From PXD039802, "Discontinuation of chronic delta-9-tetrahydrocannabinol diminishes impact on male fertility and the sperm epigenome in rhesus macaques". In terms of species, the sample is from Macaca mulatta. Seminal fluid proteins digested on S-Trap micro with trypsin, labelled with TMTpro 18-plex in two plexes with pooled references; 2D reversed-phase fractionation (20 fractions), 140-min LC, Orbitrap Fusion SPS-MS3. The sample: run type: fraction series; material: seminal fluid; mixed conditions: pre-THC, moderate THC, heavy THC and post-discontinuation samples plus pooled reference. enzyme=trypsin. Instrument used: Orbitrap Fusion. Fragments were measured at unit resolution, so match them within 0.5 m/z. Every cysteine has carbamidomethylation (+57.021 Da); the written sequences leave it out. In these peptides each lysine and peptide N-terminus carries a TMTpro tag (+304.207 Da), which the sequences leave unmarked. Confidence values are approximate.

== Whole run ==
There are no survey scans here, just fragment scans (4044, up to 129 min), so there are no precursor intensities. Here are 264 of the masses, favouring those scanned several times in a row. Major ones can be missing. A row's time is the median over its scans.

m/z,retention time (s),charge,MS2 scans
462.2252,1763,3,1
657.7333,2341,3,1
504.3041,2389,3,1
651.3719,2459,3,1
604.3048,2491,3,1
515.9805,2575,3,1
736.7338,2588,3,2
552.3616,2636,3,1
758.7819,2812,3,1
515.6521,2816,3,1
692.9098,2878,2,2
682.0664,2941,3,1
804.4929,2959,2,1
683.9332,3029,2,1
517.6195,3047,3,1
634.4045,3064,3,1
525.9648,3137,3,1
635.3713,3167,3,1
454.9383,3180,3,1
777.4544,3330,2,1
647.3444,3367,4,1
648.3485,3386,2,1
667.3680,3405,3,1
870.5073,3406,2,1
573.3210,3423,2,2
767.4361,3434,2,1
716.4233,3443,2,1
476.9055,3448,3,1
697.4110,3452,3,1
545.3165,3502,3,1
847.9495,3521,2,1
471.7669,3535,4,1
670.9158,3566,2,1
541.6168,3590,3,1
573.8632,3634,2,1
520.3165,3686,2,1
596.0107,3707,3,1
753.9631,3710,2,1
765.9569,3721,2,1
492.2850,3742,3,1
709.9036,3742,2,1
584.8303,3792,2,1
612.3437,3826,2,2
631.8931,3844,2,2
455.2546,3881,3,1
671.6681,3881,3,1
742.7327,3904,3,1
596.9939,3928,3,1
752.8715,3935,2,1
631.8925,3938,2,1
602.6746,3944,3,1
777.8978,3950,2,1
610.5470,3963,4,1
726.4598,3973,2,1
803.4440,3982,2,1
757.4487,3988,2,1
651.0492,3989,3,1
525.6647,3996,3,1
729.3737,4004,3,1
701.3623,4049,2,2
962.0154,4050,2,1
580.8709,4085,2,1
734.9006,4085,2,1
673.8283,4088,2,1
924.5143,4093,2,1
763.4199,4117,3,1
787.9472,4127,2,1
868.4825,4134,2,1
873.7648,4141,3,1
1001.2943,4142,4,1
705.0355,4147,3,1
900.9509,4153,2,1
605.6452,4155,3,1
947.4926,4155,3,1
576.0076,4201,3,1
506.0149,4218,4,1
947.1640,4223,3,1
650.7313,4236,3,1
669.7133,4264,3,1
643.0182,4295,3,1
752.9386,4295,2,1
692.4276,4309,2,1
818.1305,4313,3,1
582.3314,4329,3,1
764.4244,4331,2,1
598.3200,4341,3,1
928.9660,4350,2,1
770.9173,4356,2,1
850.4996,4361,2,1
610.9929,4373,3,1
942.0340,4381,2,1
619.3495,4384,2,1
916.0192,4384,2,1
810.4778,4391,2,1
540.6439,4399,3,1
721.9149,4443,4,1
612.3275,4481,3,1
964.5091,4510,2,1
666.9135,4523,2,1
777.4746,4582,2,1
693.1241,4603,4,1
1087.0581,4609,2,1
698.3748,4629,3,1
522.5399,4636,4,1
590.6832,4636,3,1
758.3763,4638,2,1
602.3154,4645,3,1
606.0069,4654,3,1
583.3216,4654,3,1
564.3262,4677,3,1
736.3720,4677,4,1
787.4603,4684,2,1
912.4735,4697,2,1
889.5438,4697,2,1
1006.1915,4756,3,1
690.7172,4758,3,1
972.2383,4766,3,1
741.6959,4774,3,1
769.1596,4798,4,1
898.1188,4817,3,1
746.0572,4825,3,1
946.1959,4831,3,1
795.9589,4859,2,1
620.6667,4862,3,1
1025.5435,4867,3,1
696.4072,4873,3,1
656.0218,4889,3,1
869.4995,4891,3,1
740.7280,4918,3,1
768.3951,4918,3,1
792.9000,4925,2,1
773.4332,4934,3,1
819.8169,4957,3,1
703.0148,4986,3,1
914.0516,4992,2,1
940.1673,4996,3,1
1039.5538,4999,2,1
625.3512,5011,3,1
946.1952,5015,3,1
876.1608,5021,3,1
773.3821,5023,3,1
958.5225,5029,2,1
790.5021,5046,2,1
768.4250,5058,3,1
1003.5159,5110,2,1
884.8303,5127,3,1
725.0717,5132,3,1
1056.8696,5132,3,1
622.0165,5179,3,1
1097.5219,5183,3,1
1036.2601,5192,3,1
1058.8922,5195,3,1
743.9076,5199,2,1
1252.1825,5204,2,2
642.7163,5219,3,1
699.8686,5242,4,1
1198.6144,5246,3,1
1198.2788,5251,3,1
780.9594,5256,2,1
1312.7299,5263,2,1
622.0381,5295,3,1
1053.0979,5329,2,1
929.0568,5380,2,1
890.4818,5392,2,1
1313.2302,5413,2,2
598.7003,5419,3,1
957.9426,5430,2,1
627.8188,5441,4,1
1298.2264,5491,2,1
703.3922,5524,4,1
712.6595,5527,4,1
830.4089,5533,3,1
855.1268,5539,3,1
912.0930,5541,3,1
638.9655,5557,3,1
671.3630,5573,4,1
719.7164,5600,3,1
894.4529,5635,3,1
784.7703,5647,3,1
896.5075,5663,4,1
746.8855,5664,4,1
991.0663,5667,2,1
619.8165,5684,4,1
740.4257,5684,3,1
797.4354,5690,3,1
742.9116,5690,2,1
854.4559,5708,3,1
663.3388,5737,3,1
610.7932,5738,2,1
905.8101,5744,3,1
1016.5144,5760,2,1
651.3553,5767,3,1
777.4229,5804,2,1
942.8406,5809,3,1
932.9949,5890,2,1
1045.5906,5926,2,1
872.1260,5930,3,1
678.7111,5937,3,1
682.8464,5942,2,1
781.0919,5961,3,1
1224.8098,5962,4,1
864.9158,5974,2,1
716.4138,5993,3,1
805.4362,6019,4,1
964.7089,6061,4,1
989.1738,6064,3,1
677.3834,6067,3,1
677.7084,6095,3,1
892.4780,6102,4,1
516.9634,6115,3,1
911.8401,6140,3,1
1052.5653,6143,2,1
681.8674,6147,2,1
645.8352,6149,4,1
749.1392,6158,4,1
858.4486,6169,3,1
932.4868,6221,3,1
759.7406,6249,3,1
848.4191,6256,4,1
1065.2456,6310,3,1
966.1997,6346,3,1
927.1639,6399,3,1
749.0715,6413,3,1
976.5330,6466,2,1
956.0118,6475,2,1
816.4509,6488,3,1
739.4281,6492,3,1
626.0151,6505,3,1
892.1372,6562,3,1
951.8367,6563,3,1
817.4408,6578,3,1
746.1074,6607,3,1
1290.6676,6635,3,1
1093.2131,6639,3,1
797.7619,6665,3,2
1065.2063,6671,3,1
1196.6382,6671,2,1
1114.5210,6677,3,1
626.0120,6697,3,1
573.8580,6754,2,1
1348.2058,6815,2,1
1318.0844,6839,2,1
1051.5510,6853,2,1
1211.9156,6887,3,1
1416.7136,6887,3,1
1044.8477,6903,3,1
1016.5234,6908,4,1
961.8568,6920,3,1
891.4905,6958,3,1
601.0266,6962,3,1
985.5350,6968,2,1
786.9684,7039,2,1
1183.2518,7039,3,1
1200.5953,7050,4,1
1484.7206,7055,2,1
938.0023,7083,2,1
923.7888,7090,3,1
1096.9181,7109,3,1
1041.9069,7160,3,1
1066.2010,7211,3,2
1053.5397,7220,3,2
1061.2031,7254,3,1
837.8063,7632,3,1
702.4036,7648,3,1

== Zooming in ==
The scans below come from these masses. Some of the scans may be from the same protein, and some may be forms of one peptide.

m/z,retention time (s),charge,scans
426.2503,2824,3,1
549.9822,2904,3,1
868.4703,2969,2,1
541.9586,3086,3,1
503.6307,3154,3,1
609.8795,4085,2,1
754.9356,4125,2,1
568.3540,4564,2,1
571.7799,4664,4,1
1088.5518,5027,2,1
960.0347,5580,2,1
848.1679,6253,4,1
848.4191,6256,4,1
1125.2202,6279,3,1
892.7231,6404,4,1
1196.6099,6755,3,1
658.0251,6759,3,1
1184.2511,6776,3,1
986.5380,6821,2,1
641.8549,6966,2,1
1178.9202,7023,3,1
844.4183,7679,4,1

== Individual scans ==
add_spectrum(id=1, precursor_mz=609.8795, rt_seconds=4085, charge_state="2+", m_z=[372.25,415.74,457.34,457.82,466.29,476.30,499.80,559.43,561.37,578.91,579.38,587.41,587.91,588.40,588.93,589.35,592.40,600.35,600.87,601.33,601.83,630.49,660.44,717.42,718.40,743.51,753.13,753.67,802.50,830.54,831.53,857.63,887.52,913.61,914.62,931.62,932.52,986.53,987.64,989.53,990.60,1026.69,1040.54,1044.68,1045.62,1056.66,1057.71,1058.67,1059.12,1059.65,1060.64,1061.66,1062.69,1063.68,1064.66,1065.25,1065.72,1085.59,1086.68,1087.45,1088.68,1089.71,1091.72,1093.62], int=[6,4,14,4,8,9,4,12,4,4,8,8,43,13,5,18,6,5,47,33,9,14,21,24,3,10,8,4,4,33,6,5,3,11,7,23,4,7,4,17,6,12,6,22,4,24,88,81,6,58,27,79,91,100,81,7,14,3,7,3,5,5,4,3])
Marked peaks: 559.43 (y5) | 630.49 (y6) | 743.51 (y7) | 857.63 (y8) | 476.30 (b2) | 589.35 (b3) | 660.44 (b4) | 717.42 (b5) | 830.54 (b6) | 931.62 (b7) | 1044.68 (b8) | 913.61 (b7-H2O) | 1026.69 (b8-H2O) | 561.37 (a3) | 802.50 (a6) | 600.87 (precursor-H2O++) | 718.40 (b5 M+1) | 831.53 (b6 M+1) | 932.52 (b7 M+1) | 1045.62 (b8 M+1)
Call: GNLAGLTLR - 0.99

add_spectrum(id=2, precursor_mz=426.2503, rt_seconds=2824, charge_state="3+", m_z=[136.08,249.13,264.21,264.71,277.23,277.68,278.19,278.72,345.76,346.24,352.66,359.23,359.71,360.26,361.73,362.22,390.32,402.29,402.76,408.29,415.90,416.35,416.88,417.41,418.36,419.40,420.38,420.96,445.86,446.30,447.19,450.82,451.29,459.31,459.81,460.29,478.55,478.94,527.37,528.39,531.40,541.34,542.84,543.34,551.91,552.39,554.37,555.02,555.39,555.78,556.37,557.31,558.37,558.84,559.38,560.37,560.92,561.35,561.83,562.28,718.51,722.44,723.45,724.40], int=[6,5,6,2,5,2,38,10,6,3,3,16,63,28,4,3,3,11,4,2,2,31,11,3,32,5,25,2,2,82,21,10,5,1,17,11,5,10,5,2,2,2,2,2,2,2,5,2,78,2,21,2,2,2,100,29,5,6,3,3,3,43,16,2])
Marked peaks: 359.23 (y3) | 446.30 (y4) | 559.38 (y5) | 722.44 (y6) | 361.73 (y6++) | 418.36 (b1) | 555.39 (b2) | 278.19 (b2++) | 718.51 (b3) | 359.71 (b3++) | 416.35 (b4++) | 459.81 (b5++) | 450.82 (b5-H2O++) | 390.32 (a1) | 527.37 (a2) | 420.38 (precursor-H2O+++) | 136.08 (imm. Y) | 419.40 (b1 M+1) | 447.19 (y4 M+1) | 560.37 (y5 M+1) | 723.45 (y6 M+1)
Call: LHYLSPSR - 0.99

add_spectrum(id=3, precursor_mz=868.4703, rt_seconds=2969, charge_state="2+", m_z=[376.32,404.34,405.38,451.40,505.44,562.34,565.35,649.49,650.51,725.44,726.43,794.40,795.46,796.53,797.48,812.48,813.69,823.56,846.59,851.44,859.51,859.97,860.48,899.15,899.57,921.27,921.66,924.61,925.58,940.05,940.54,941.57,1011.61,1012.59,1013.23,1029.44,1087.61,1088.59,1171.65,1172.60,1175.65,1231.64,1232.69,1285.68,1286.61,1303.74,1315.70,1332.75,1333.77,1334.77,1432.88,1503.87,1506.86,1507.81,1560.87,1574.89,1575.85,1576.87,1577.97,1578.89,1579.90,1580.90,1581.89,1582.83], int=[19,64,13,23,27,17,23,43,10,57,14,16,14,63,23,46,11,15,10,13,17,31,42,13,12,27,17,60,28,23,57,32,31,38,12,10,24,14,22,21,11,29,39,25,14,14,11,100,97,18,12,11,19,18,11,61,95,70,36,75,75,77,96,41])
Marked peaks: 451.40 (y1) | 565.35 (y2) | 725.44 (y3) | 796.53 (y4) | 924.61 (y6) | 1087.61 (y7) | 1231.64 (y9) | 1332.75 (y10) | 404.34 (b1) | 505.44 (b2) | 562.34 (b3) | 649.49 (b4) | 812.48 (b5) | 940.54 (b7) | 1011.61 (b8) | 1171.65 (b9) | 1285.68 (b10) | 1315.70 (y10-NH3) | 794.40 (b5-H2O) | 851.44 (b6-H2O) | 376.32 (a1) | 859.51 (precursor-H2O++) | 405.38 (b1 M+1) | 650.51 (b4 M+1) | 726.43 (y3 M+1) | 797.48 (y4 M+1) | 925.58 (y6 M+1) | 941.57 (b7 M+1) | 1088.59 (y7 M+1) | 1286.61 (b10 M+1) | 1333.77 (y10 M+1)
Call: VTGSYGAACNK - 0.99

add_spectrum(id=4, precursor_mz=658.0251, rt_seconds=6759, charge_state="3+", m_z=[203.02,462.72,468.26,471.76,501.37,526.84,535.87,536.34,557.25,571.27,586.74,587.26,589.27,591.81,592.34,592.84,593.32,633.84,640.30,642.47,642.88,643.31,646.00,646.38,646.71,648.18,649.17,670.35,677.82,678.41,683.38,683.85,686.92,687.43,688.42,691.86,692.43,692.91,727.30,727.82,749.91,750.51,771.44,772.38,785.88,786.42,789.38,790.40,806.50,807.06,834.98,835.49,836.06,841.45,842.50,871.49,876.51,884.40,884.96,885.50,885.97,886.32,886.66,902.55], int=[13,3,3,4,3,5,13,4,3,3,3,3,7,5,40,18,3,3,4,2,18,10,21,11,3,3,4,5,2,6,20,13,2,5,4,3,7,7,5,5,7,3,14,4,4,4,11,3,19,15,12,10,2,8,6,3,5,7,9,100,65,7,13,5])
Marked peaks: 203.02 (y2) | 589.27 (y6) | 789.38 (y8) | 902.55 (y9) | 468.26 (b1) | 678.41 (b3) | 841.45 (b4) | 535.87 (b6++) | 592.34 (b7++) | 642.88 (b8++) | 806.50 (b11++) | 834.98 (b12++) | 885.50 (b13++) | 571.27 (y6-H2O) | 683.38 (b9-H2O++) | 790.40 (y8 M+1)
Call: YPLYTQITVDIGTPS - 0.90

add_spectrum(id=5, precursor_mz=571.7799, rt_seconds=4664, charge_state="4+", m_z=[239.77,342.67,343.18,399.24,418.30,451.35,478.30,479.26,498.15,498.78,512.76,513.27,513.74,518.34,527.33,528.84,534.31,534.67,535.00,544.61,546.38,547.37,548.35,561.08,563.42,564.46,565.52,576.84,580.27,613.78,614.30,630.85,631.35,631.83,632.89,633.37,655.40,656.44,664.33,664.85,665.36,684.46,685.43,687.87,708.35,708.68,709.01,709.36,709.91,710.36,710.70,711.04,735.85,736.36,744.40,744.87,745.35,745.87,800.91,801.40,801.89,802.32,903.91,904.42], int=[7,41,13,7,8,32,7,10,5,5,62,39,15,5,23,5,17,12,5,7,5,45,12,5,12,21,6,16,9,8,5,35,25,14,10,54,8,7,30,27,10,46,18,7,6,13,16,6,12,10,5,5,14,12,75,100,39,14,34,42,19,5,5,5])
Marked peaks: 478.30 (y3) | 239.77 (y3++) | 512.76 (y7++) | 613.78 (y9++) | 664.33 (y10++) | 744.40 (y11++) | 800.91 (y12++) | 534.31 (y12+++) | 580.27 (y13+++) | 418.30 (b1) | 547.37 (b2) | 684.46 (b3) | 399.24 (b4++) | 479.26 (b5++) | 630.85 (b8++) | 687.87 (b9++) | 903.91 (b12++) | 564.46 (b7-H2O++) | 548.35 (b2 M+1) | 685.43 (b3 M+1)
Call: IEHICTSDNWMDRFR - 0.99

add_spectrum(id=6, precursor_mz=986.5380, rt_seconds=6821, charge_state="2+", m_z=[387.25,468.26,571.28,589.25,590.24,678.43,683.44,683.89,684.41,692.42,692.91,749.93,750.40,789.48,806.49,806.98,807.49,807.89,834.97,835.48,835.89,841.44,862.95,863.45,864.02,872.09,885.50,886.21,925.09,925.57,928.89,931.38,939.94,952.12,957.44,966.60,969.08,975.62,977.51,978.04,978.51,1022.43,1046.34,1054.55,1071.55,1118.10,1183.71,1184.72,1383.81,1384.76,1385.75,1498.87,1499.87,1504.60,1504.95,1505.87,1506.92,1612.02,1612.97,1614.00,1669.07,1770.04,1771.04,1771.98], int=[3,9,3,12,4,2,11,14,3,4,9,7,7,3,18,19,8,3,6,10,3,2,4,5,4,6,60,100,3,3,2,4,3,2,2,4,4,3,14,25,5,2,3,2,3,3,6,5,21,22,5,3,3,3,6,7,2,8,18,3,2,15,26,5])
The same neutral mass as scan 4, in a different charge state. Shared peaks include scan 4's b1, b3, b4, y6 and y8.
Marked peaks: 589.25 (y6) | 789.48 (y8) | 1504.95 (y14) | 468.26 (b1) | 678.43 (b3) | 841.44 (b4) | 1183.71 (b7) | 1383.81 (b9) | 1498.87 (b10) | 1612.02 (b11) | 1669.07 (b12) | 1770.04 (b13) | 571.28 (y6-H2O) | 925.57 (b5-NH3) | 977.51 (precursor-H2O++) | 590.24 (y6 M+1) | 1184.72 (b7 M+1) | 1384.76 (b9 M+1)
Call: YPLYTQITVDIGTPS - 0.99

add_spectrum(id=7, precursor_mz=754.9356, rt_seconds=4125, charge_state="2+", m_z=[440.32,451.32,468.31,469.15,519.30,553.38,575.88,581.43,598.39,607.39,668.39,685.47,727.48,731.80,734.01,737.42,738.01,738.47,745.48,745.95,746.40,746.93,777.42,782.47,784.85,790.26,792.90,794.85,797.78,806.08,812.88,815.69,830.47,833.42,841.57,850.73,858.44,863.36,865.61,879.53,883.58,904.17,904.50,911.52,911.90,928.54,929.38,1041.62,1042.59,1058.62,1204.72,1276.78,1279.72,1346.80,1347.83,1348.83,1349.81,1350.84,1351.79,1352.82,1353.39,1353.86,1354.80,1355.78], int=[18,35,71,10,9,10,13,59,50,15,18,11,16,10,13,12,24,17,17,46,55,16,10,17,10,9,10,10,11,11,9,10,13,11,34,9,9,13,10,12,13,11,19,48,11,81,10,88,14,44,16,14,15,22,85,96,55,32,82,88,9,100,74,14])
Marked peaks: 451.32 (y1) | 598.39 (y2) | 727.48 (y3) | 841.57 (y4) | 928.54 (y5) | 1041.62 (y6) | 468.31 (b1) | 581.43 (b2) | 668.39 (b3) | 782.47 (b4) | 911.52 (b5) | 1058.62 (b6) | 440.32 (a1) | 553.38 (a2) | 745.95 (precursor-H2O++) | 469.15 (b1 M+1) | 929.38 (y5 M+1) | 1042.59 (y6 M+1)
Call: YISNEFK - 0.99

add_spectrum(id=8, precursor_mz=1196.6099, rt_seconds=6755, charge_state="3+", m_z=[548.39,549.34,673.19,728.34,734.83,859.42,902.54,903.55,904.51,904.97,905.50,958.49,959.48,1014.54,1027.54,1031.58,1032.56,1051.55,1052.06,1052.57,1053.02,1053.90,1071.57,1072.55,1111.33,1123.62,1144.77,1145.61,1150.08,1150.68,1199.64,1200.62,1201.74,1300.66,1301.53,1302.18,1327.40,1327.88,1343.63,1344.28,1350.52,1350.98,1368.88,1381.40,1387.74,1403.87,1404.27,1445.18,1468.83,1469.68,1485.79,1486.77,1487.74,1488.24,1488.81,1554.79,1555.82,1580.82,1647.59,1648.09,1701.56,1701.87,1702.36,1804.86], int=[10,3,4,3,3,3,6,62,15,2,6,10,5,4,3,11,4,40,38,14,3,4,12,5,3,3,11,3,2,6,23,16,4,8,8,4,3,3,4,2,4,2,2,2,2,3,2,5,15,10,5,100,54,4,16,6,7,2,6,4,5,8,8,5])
Marked peaks: 548.39 (y2) | 903.55 (y5) | 1031.58 (y6) | 904.97 (y13++) | 1051.55 (y16++) | 1027.54 (b6) | 1300.66 (b8) | 1387.74 (b9) | 1486.77 (b10) | 1014.54 (y6-NH3) | 1468.83 (b10-H2O) | 1555.82 (a11) | 1144.77 (y7 or y18++) | 549.34 (y2 M+1) | 904.51 (y5 M+1) | 1032.56 (y6 M+1) | 1301.53 (b8 M+1) | 1487.74 (b10 M+1)
Call: CFNEATCISVPPVDGYVMVLQPEEPK - 0.90

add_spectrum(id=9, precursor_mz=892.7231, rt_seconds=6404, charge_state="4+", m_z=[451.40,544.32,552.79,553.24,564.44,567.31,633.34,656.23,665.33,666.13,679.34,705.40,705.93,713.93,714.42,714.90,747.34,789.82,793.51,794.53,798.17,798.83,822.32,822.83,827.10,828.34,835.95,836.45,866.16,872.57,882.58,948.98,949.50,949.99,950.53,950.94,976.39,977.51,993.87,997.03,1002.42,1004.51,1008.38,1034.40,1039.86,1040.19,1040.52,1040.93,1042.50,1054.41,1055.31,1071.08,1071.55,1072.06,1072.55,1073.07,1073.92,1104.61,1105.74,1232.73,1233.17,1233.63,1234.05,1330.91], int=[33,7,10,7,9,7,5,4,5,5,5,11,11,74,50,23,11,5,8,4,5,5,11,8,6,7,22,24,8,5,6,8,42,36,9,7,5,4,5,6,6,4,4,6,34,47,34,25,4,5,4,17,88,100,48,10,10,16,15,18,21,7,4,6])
Marked peaks: no ion series assigned
Call: none found

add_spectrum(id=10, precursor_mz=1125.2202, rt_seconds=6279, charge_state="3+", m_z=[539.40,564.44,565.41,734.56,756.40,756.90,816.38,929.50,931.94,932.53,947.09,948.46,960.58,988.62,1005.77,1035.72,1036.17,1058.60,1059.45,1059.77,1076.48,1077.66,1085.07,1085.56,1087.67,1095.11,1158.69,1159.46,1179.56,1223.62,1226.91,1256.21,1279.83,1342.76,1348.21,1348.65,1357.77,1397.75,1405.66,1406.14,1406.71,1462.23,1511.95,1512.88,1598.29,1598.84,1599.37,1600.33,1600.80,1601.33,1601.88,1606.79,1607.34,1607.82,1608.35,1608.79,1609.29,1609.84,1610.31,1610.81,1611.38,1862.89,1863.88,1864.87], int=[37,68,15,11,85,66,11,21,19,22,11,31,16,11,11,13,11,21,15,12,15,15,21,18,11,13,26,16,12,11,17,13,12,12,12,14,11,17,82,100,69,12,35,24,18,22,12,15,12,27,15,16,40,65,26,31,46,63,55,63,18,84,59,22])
Marked peaks: 564.44 (y2) | 1077.66 (y6) | 1511.95 (y10) | 756.40 (y10++) | 1085.07 (y15++) | 1158.69 (y16++) | 1279.83 (y18++) | 539.40 (b2) | 816.38 (b4) | 929.50 (b5) | 1058.60 (b6) | 1342.76 (b8) | 1862.89 (b12) | 931.94 (b12++) | 960.58 (b13++) | 1348.21 (b19++) | 1405.66 (b20++) | 1462.23 (b21++) | 1598.84 (b10-H2O) | 565.41 (y2 M+1) | 1059.45 (b6 M+1) | 1512.88 (y10 M+1) | 1863.88 (b12 M+1)
Call: SFNYIEFHCNMDGYVDRIEDLK - 0.99

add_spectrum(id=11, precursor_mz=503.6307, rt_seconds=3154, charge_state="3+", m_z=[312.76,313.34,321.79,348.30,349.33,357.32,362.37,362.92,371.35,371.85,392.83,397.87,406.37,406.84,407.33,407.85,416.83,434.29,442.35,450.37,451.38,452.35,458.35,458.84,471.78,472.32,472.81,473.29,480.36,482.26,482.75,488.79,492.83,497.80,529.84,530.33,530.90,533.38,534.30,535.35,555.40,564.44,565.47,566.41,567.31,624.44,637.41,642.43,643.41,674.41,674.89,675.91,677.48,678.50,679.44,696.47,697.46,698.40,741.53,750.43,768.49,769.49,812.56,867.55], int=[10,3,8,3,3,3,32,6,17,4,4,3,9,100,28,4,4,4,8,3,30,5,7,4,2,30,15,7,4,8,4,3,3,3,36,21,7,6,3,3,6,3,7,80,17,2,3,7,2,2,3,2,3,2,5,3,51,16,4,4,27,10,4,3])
Marked peaks: 451.38 (y1) | 566.41 (y2) | 697.46 (y3) | 768.49 (y4) | 867.55 (y5) | 442.35 (b1) | 555.40 (b2) | 642.43 (b3) | 321.79 (b3++) | 741.53 (b4) | 371.35 (b4++) | 812.56 (b5) | 406.84 (b5++) | 472.32 (b6++) | 529.84 (b7++) | 679.44 (y3-H2O) | 624.44 (b3-H2O) | 362.37 (b4-H2O++) | 452.35 (y1 M+1) | 567.31 (y2 M+1) | 643.41 (b3 M+1) | 698.40 (y3 M+1) | 769.49 (y4 M+1)
Call: HISVAMDK - 0.99

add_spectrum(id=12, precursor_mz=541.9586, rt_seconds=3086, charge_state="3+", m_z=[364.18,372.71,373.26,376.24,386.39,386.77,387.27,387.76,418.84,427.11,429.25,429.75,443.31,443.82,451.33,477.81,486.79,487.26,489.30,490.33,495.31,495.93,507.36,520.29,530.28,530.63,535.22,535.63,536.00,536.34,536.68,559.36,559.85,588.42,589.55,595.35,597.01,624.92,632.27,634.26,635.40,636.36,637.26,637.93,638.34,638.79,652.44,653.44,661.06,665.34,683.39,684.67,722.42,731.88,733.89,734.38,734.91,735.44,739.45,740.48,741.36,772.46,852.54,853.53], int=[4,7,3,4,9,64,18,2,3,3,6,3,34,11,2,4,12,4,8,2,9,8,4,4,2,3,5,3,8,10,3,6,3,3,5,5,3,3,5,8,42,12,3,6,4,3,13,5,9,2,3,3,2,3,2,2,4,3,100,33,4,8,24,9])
Marked peaks: 652.44 (y5) | 739.45 (y6) | 852.54 (y7) | 495.31 (y8++) | 507.36 (b2) | 635.40 (b3) | 772.46 (b4) | 386.77 (b4++) | 443.31 (b5++) | 536.34 (precursor-H2O+++) | 636.36 (b3 M+1) | 653.44 (y5 M+1) | 740.48 (y6 M+1) | 853.53 (y7 M+1)
Call: AMQHISYLNSR - 0.99

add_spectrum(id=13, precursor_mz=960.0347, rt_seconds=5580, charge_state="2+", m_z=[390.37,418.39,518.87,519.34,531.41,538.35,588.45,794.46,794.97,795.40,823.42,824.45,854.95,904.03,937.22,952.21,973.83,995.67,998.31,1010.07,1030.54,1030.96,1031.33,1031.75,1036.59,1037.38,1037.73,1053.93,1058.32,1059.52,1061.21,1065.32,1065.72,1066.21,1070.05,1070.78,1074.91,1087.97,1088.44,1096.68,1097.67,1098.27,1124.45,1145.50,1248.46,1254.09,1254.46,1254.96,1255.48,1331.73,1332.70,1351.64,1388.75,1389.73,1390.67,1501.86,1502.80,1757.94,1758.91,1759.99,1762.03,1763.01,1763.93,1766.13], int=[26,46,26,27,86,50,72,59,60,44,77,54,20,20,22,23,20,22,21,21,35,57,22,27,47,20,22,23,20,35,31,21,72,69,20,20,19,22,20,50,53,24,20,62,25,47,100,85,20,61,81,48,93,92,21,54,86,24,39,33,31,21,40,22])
Marked peaks: 823.42 (y7) | 1331.73 (y13) | 1388.75 (y14) | 1501.86 (y15) | 418.39 (b1) | 531.41 (b2) | 588.45 (b3) | 1096.68 (b9) | 390.37 (a1) | 1389.73 (y14 M+1)
Call: LLGPGPAADFSVSVER - 0.90

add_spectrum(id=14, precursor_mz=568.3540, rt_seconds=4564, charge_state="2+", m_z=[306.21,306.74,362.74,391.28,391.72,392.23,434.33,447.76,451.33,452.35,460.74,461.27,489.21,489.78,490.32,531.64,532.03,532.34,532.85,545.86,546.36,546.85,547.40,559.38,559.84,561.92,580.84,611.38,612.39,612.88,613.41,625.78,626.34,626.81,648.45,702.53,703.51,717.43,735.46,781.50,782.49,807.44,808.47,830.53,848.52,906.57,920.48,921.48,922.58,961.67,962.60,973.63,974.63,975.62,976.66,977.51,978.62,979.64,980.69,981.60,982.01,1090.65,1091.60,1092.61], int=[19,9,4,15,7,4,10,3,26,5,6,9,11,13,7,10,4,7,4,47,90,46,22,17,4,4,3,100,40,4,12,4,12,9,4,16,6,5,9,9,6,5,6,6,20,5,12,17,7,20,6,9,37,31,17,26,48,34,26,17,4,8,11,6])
Marked peaks: 702.53 (y6) | 434.33 (b1) | 547.40 (b2) | 648.45 (b3) | 735.46 (b4) | 848.52 (b5) | 961.67 (b6) | 717.43 (b4-H2O) | 830.53 (b5-H2O) | 559.38 (precursor-H2O++) | 703.51 (y6 M+1) | 962.60 (b6 M+1)
Call: ELTSLLR - 0.90

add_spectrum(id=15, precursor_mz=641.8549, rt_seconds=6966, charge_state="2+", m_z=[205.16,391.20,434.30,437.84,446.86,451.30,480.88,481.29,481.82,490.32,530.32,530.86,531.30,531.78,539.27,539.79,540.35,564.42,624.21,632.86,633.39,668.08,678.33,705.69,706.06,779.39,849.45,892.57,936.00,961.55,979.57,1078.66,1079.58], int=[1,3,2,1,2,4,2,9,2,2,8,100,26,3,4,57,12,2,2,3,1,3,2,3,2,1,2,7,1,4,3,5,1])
Marked peaks: 205.16 (y1) | 391.20 (y3) | 434.30 (b1) | 531.30 (b2) | 779.39 (b4) | 892.57 (b5) | 979.57 (b6) | 1078.66 (b7) | 961.55 (b6-H2O) | 632.86 (precursor-H2O++) | 1079.58 (b7 M+1)
Call: EPFTISVW - 0.99

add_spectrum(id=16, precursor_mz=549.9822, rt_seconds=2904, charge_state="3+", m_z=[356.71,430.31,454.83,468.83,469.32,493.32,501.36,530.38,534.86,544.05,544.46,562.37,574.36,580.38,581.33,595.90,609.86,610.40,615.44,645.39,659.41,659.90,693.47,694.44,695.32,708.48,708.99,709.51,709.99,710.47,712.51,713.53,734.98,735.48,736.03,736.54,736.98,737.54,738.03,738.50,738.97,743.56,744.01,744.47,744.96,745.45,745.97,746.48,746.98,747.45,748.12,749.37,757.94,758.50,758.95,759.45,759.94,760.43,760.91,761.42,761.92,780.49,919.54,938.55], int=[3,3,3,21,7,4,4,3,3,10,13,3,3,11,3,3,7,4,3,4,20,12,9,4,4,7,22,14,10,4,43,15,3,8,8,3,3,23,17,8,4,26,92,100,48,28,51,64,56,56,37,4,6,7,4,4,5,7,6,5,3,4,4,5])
Marked peaks: 430.31 (y4) | 501.36 (y5) | 615.44 (y6) | 712.51 (y7) | 534.86 (y10++) | 493.32 (b2) | 580.38 (b3) | 693.47 (b4) | 780.49 (b5) | 468.83 (b6++) | 659.41 (b10++) | 708.99 (b11++) | 737.54 (b12++) | 562.37 (b3-H2O) | 544.05 (precursor-H2O+++) | 581.33 (b3 M+1) | 694.44 (b4 M+1) | 713.53 (y7 M+1)
Call: GMSISRPNAVVGR - 0.99

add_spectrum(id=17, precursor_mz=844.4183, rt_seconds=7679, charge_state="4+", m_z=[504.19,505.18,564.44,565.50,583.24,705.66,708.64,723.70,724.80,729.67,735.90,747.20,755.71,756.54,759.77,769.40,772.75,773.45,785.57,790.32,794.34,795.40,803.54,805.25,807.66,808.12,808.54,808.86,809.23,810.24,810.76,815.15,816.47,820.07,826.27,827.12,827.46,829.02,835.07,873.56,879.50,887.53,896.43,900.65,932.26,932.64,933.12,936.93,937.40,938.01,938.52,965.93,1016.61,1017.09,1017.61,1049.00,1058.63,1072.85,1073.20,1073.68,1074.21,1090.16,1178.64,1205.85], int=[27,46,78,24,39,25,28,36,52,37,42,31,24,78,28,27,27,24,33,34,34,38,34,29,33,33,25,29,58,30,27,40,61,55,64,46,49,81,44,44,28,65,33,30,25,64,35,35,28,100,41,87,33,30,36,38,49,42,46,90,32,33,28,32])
Relative to scan 10, the neutral mass is about 1.01 Da heavier. Recurring here: scan 10's b4, b6 and y2.
Marked peaks: 564.44 (y2) | 879.50 (y12++) | 936.93 (y13++) | 1017.09 (y14++) | 773.45 (y16+++) | 816.47 (b4) | 1058.63 (b6) | 932.64 (b12++) | 565.50 (y2 M+1)
Call: SFNYIEFHCN(deam)MDGYVDRIEDLK - 0.50; else SFNYIEFHCNMDGYVDRIEDLK via the M+1 peak - 0.25
Deamidation and a 13C precursor both add about 1 Da.

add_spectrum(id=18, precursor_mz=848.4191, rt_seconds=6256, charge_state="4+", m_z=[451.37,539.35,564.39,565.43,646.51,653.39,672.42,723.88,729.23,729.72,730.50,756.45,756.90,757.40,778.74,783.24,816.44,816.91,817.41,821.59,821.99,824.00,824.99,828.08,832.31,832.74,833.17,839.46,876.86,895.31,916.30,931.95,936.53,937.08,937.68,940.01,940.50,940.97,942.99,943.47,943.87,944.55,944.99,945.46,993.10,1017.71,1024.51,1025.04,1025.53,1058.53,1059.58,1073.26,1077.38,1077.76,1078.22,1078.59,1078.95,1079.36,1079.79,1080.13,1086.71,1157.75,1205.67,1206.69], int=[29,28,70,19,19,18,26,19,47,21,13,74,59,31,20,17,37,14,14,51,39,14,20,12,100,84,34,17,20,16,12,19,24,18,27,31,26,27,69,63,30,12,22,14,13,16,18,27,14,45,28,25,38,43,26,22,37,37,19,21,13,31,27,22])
Marked peaks: 451.37 (y1) | 564.39 (y2) | 1077.76 (y6) | 646.51 (y8++) | 756.45 (y10++) | 1024.51 (y14++) | 729.23 (y15+++) | 539.35 (b2) | 653.39 (b3) | 816.44 (b4) | 1058.53 (b6) | 1205.67 (b7) | 940.01 (b12++) | 942.99 (b20+++) | 565.43 (y2 M+1) | 1059.58 (b6 M+1) | 1206.69 (b7 M+1)
Call: SFNYIEFHCNM(ox)DGYVDRIEDLK via the M+1 peak - 0.85

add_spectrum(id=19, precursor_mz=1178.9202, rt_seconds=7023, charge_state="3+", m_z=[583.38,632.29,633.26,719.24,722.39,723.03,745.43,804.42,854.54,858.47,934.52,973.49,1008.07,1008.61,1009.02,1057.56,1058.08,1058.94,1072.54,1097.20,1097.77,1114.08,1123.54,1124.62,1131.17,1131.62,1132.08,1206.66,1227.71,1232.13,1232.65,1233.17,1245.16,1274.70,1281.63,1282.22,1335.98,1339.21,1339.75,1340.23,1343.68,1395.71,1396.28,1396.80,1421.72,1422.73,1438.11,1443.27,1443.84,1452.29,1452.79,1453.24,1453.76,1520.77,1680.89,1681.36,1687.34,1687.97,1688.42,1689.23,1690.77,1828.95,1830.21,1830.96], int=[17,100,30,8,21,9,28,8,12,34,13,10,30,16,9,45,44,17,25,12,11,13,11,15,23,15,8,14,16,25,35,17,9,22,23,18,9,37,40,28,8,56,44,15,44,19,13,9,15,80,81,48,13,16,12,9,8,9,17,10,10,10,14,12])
Marked peaks: 632.29 (y5) | 745.43 (y6) | 858.47 (y7) | 973.49 (y8) | 1072.54 (y9) | 1274.70 (y11) | 1421.72 (y12) | 1520.77 (y13) | 583.38 (b5++) | 1443.84 (b7) | 722.39 (b7++) | 804.42 (b8++) | 854.54 (b9++) | 934.52 (b10++) | 1008.07 (b11++) | 1057.56 (b12++) | 1131.17 (b13++) | 1232.13 (b15++) | 1281.63 (b16++) | 1339.21 (b17++) | 1395.71 (b18++) | 1452.29 (b19++) | 1680.89 (b23++) | 1443.27 (b19-H2O++) | 633.26 (y5 M+1) | 1422.73 (y12 M+1)
Call: EALKDYDYTCFVFSDVDLIPMNDR - 0.99

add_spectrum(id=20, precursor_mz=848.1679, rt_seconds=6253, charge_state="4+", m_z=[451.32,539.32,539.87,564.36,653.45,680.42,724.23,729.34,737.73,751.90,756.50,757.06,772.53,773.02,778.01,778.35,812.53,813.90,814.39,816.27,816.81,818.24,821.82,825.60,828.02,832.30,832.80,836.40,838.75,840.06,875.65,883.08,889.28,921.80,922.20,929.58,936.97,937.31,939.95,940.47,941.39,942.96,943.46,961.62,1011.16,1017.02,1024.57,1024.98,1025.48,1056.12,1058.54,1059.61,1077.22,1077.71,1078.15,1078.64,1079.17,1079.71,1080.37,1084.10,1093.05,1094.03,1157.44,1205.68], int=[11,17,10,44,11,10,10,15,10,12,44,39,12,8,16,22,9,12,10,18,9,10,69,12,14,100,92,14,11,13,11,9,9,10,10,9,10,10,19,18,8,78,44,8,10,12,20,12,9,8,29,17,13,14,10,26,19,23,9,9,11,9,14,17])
Against scan 10, this peptide measures about 16.00 Da heavier. Shared peaks include scan 10's b2, b5, b6, y2, y6 and y10++. Shifted by that mass, divided by the ion's charge: that scan's b12++ to 939.95, y15++ to 1093.05.
Marked peaks: 451.32 (y1) | 564.36 (y2) | 1077.71 (y6) | 756.50 (y10++) | 813.90 (y11++) | 1024.57 (y14++) | 1093.05 (y15++) | 539.32 (b2) | 653.45 (b3) | 929.58 (b5) | 1058.54 (b6) | 1205.68 (b7) | 751.90 (b9++) | 939.95 (b12++) | 942.96 (b20+++)
Call: SFNYIEFHCNM(ox)DGYVDRIEDLK - 0.99

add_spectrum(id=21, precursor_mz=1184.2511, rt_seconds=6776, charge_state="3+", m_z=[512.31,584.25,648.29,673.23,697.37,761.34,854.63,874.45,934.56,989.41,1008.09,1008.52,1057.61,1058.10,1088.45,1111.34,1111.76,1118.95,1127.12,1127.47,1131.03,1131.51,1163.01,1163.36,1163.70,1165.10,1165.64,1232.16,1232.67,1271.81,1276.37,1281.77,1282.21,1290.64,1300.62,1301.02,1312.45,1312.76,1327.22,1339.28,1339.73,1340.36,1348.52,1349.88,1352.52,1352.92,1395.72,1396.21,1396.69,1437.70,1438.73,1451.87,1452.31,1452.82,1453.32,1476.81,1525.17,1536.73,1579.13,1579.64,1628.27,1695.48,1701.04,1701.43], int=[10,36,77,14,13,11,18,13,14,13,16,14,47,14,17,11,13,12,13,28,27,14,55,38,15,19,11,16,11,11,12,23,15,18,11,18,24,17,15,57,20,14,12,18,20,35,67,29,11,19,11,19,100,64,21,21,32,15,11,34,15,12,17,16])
Against scan 19, the neutral mass is about 15.99 Da heavier. Recurring here: that scan's b11++, b12++, b13++, b15++, b16++, b17++, b18++ and b19++. Moved by the same mass: scan 19's y5 to 648.29, y6 to 761.34, y7 to 874.45, y8 to 989.41, y9 to 1088.45.
Marked peaks: 648.29 (y5) | 761.34 (y6) | 874.45 (y7) | 989.41 (y8) | 1088.45 (y9) | 1290.64 (y11) | 1437.70 (y12) | 1536.73 (y13) | 1165.64 (b5) | 854.63 (b9++) | 934.56 (b10++) | 1008.09 (b11++) | 1057.61 (b12++) | 1131.03 (b13++) | 1232.16 (b15++) | 1281.77 (b16++) | 1339.28 (b17++) | 1395.72 (b18++) | 1452.31 (b19++) | 1438.73 (y12 M+1)
Call: EALKDYDYTCFVFSDVDLIPM(ox)NDR - 0.99

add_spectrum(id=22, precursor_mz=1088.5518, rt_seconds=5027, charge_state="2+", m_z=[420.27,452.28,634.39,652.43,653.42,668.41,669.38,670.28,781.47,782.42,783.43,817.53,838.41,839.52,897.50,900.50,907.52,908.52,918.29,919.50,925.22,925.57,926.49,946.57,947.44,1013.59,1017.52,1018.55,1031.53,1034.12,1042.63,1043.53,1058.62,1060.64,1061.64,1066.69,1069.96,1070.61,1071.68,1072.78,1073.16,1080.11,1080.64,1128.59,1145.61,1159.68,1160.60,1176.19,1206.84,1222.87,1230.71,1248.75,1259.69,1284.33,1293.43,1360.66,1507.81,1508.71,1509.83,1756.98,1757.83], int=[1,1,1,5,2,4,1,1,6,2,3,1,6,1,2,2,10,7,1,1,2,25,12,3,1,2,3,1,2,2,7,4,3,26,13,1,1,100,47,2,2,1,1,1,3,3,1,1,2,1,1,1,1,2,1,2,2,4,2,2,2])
Marked peaks: 668.41 (y3) | 783.43 (y4) | 946.57 (y5) | 1017.52 (y6) | 1145.61 (y7) | 1031.53 (b6) | 1159.68 (b7) | 1230.71 (b8) | 1508.71 (b10) | 652.43 (b3-H2O) | 653.42 (b3-H2O M+1) | 669.38 (y3 M+1) | 947.44 (y5 M+1) | 1018.55 (y6 M+1) | 1160.60 (b7 M+1) | 1509.83 (b10 M+1)
Call: DYSFTIQAYDCGK - 0.90

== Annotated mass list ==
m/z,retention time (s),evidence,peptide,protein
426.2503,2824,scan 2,LHYLSPSR,EDDM3B
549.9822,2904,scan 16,GMSISRPNAVVGR,B4GALT1
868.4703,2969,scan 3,VTGSYGAACNK,AGA
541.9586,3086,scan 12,AMQHISYLNSR,CLSTN1
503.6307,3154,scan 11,HISVAMDK,B4GALT1
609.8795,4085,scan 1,GNLAGLTLR,CLSTN1
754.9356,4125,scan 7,YISNEFK,CLSTN1
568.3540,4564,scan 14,ELTSLLR,NAGLU
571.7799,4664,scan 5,IEHICTSDNWMDRFR,EDDM3B
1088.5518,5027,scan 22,DYSFTIQAYDCGK,CLSTN1
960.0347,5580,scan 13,LLGPGPAADFSVSVER,NAGLU
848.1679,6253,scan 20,SFNYIEFHCNM(ox)DGYVDRIEDLK,EDDM3B
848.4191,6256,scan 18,SFNYIEFHCNM(ox)DGYVDRIEDLK via the M+1 peak,EDDM3B
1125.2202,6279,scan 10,SFNYIEFHCNMDGYVDRIEDLK,EDDM3B
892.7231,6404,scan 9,unlabelled,-
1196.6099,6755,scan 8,CFNEATCISVPPVDGYVMVLQPEEPK,CLSTN1
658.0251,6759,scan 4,YPLYTQITVDIGTPS,B4GALT1
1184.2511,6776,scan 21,EALKDYDYTCFVFSDVDLIPM(ox)NDR,B4GALT1
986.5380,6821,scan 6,YPLYTQITVDIGTPS,B4GALT1
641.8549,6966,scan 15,EPFTISVW,CLSTN1
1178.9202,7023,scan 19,EALKDYDYTCFVFSDVDLIPMNDR,B4GALT1
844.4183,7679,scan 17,SFNYIEFHCN(deam)MDGYVDRIEDLK (uncertain),"EDDM3B, if the peptide is right"

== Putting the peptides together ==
- Scans 1, 7, 8, 12, 15 and 22: 6 peptides of Beta-catenin-interacting protein 1 (CLSTN1, F7HLC1). These scans cover residues 200-212, 461-468, 614-622, 678-688, 706-731 and 878-884 of its 1114 residues.
- Scans 2, 5, 10, 18 and 20: 3 peptides of Epididymal protein 3B (EDDM3B, F7G6N7). These scans cover residues 36-43, 76-90 and 119-140 of its 147 residues. Scan 17 may belong here too.
- Scans 4, 6, 11, 16, 19 and 21: 4 peptides of Beta-1,4-galactosyltransferase (B4GALT1, F6WPI5). These scans cover residues 234-257, 268-275, 325-337 and 384-398 of its 398 residues.
- Scans 13 and 14: 2 peptides of Alpha-N-acetylglucosaminidase (NAGLU, A0A5F8AMJ9). These scans cover residues 39-54 and 587-593 of its 743 residues.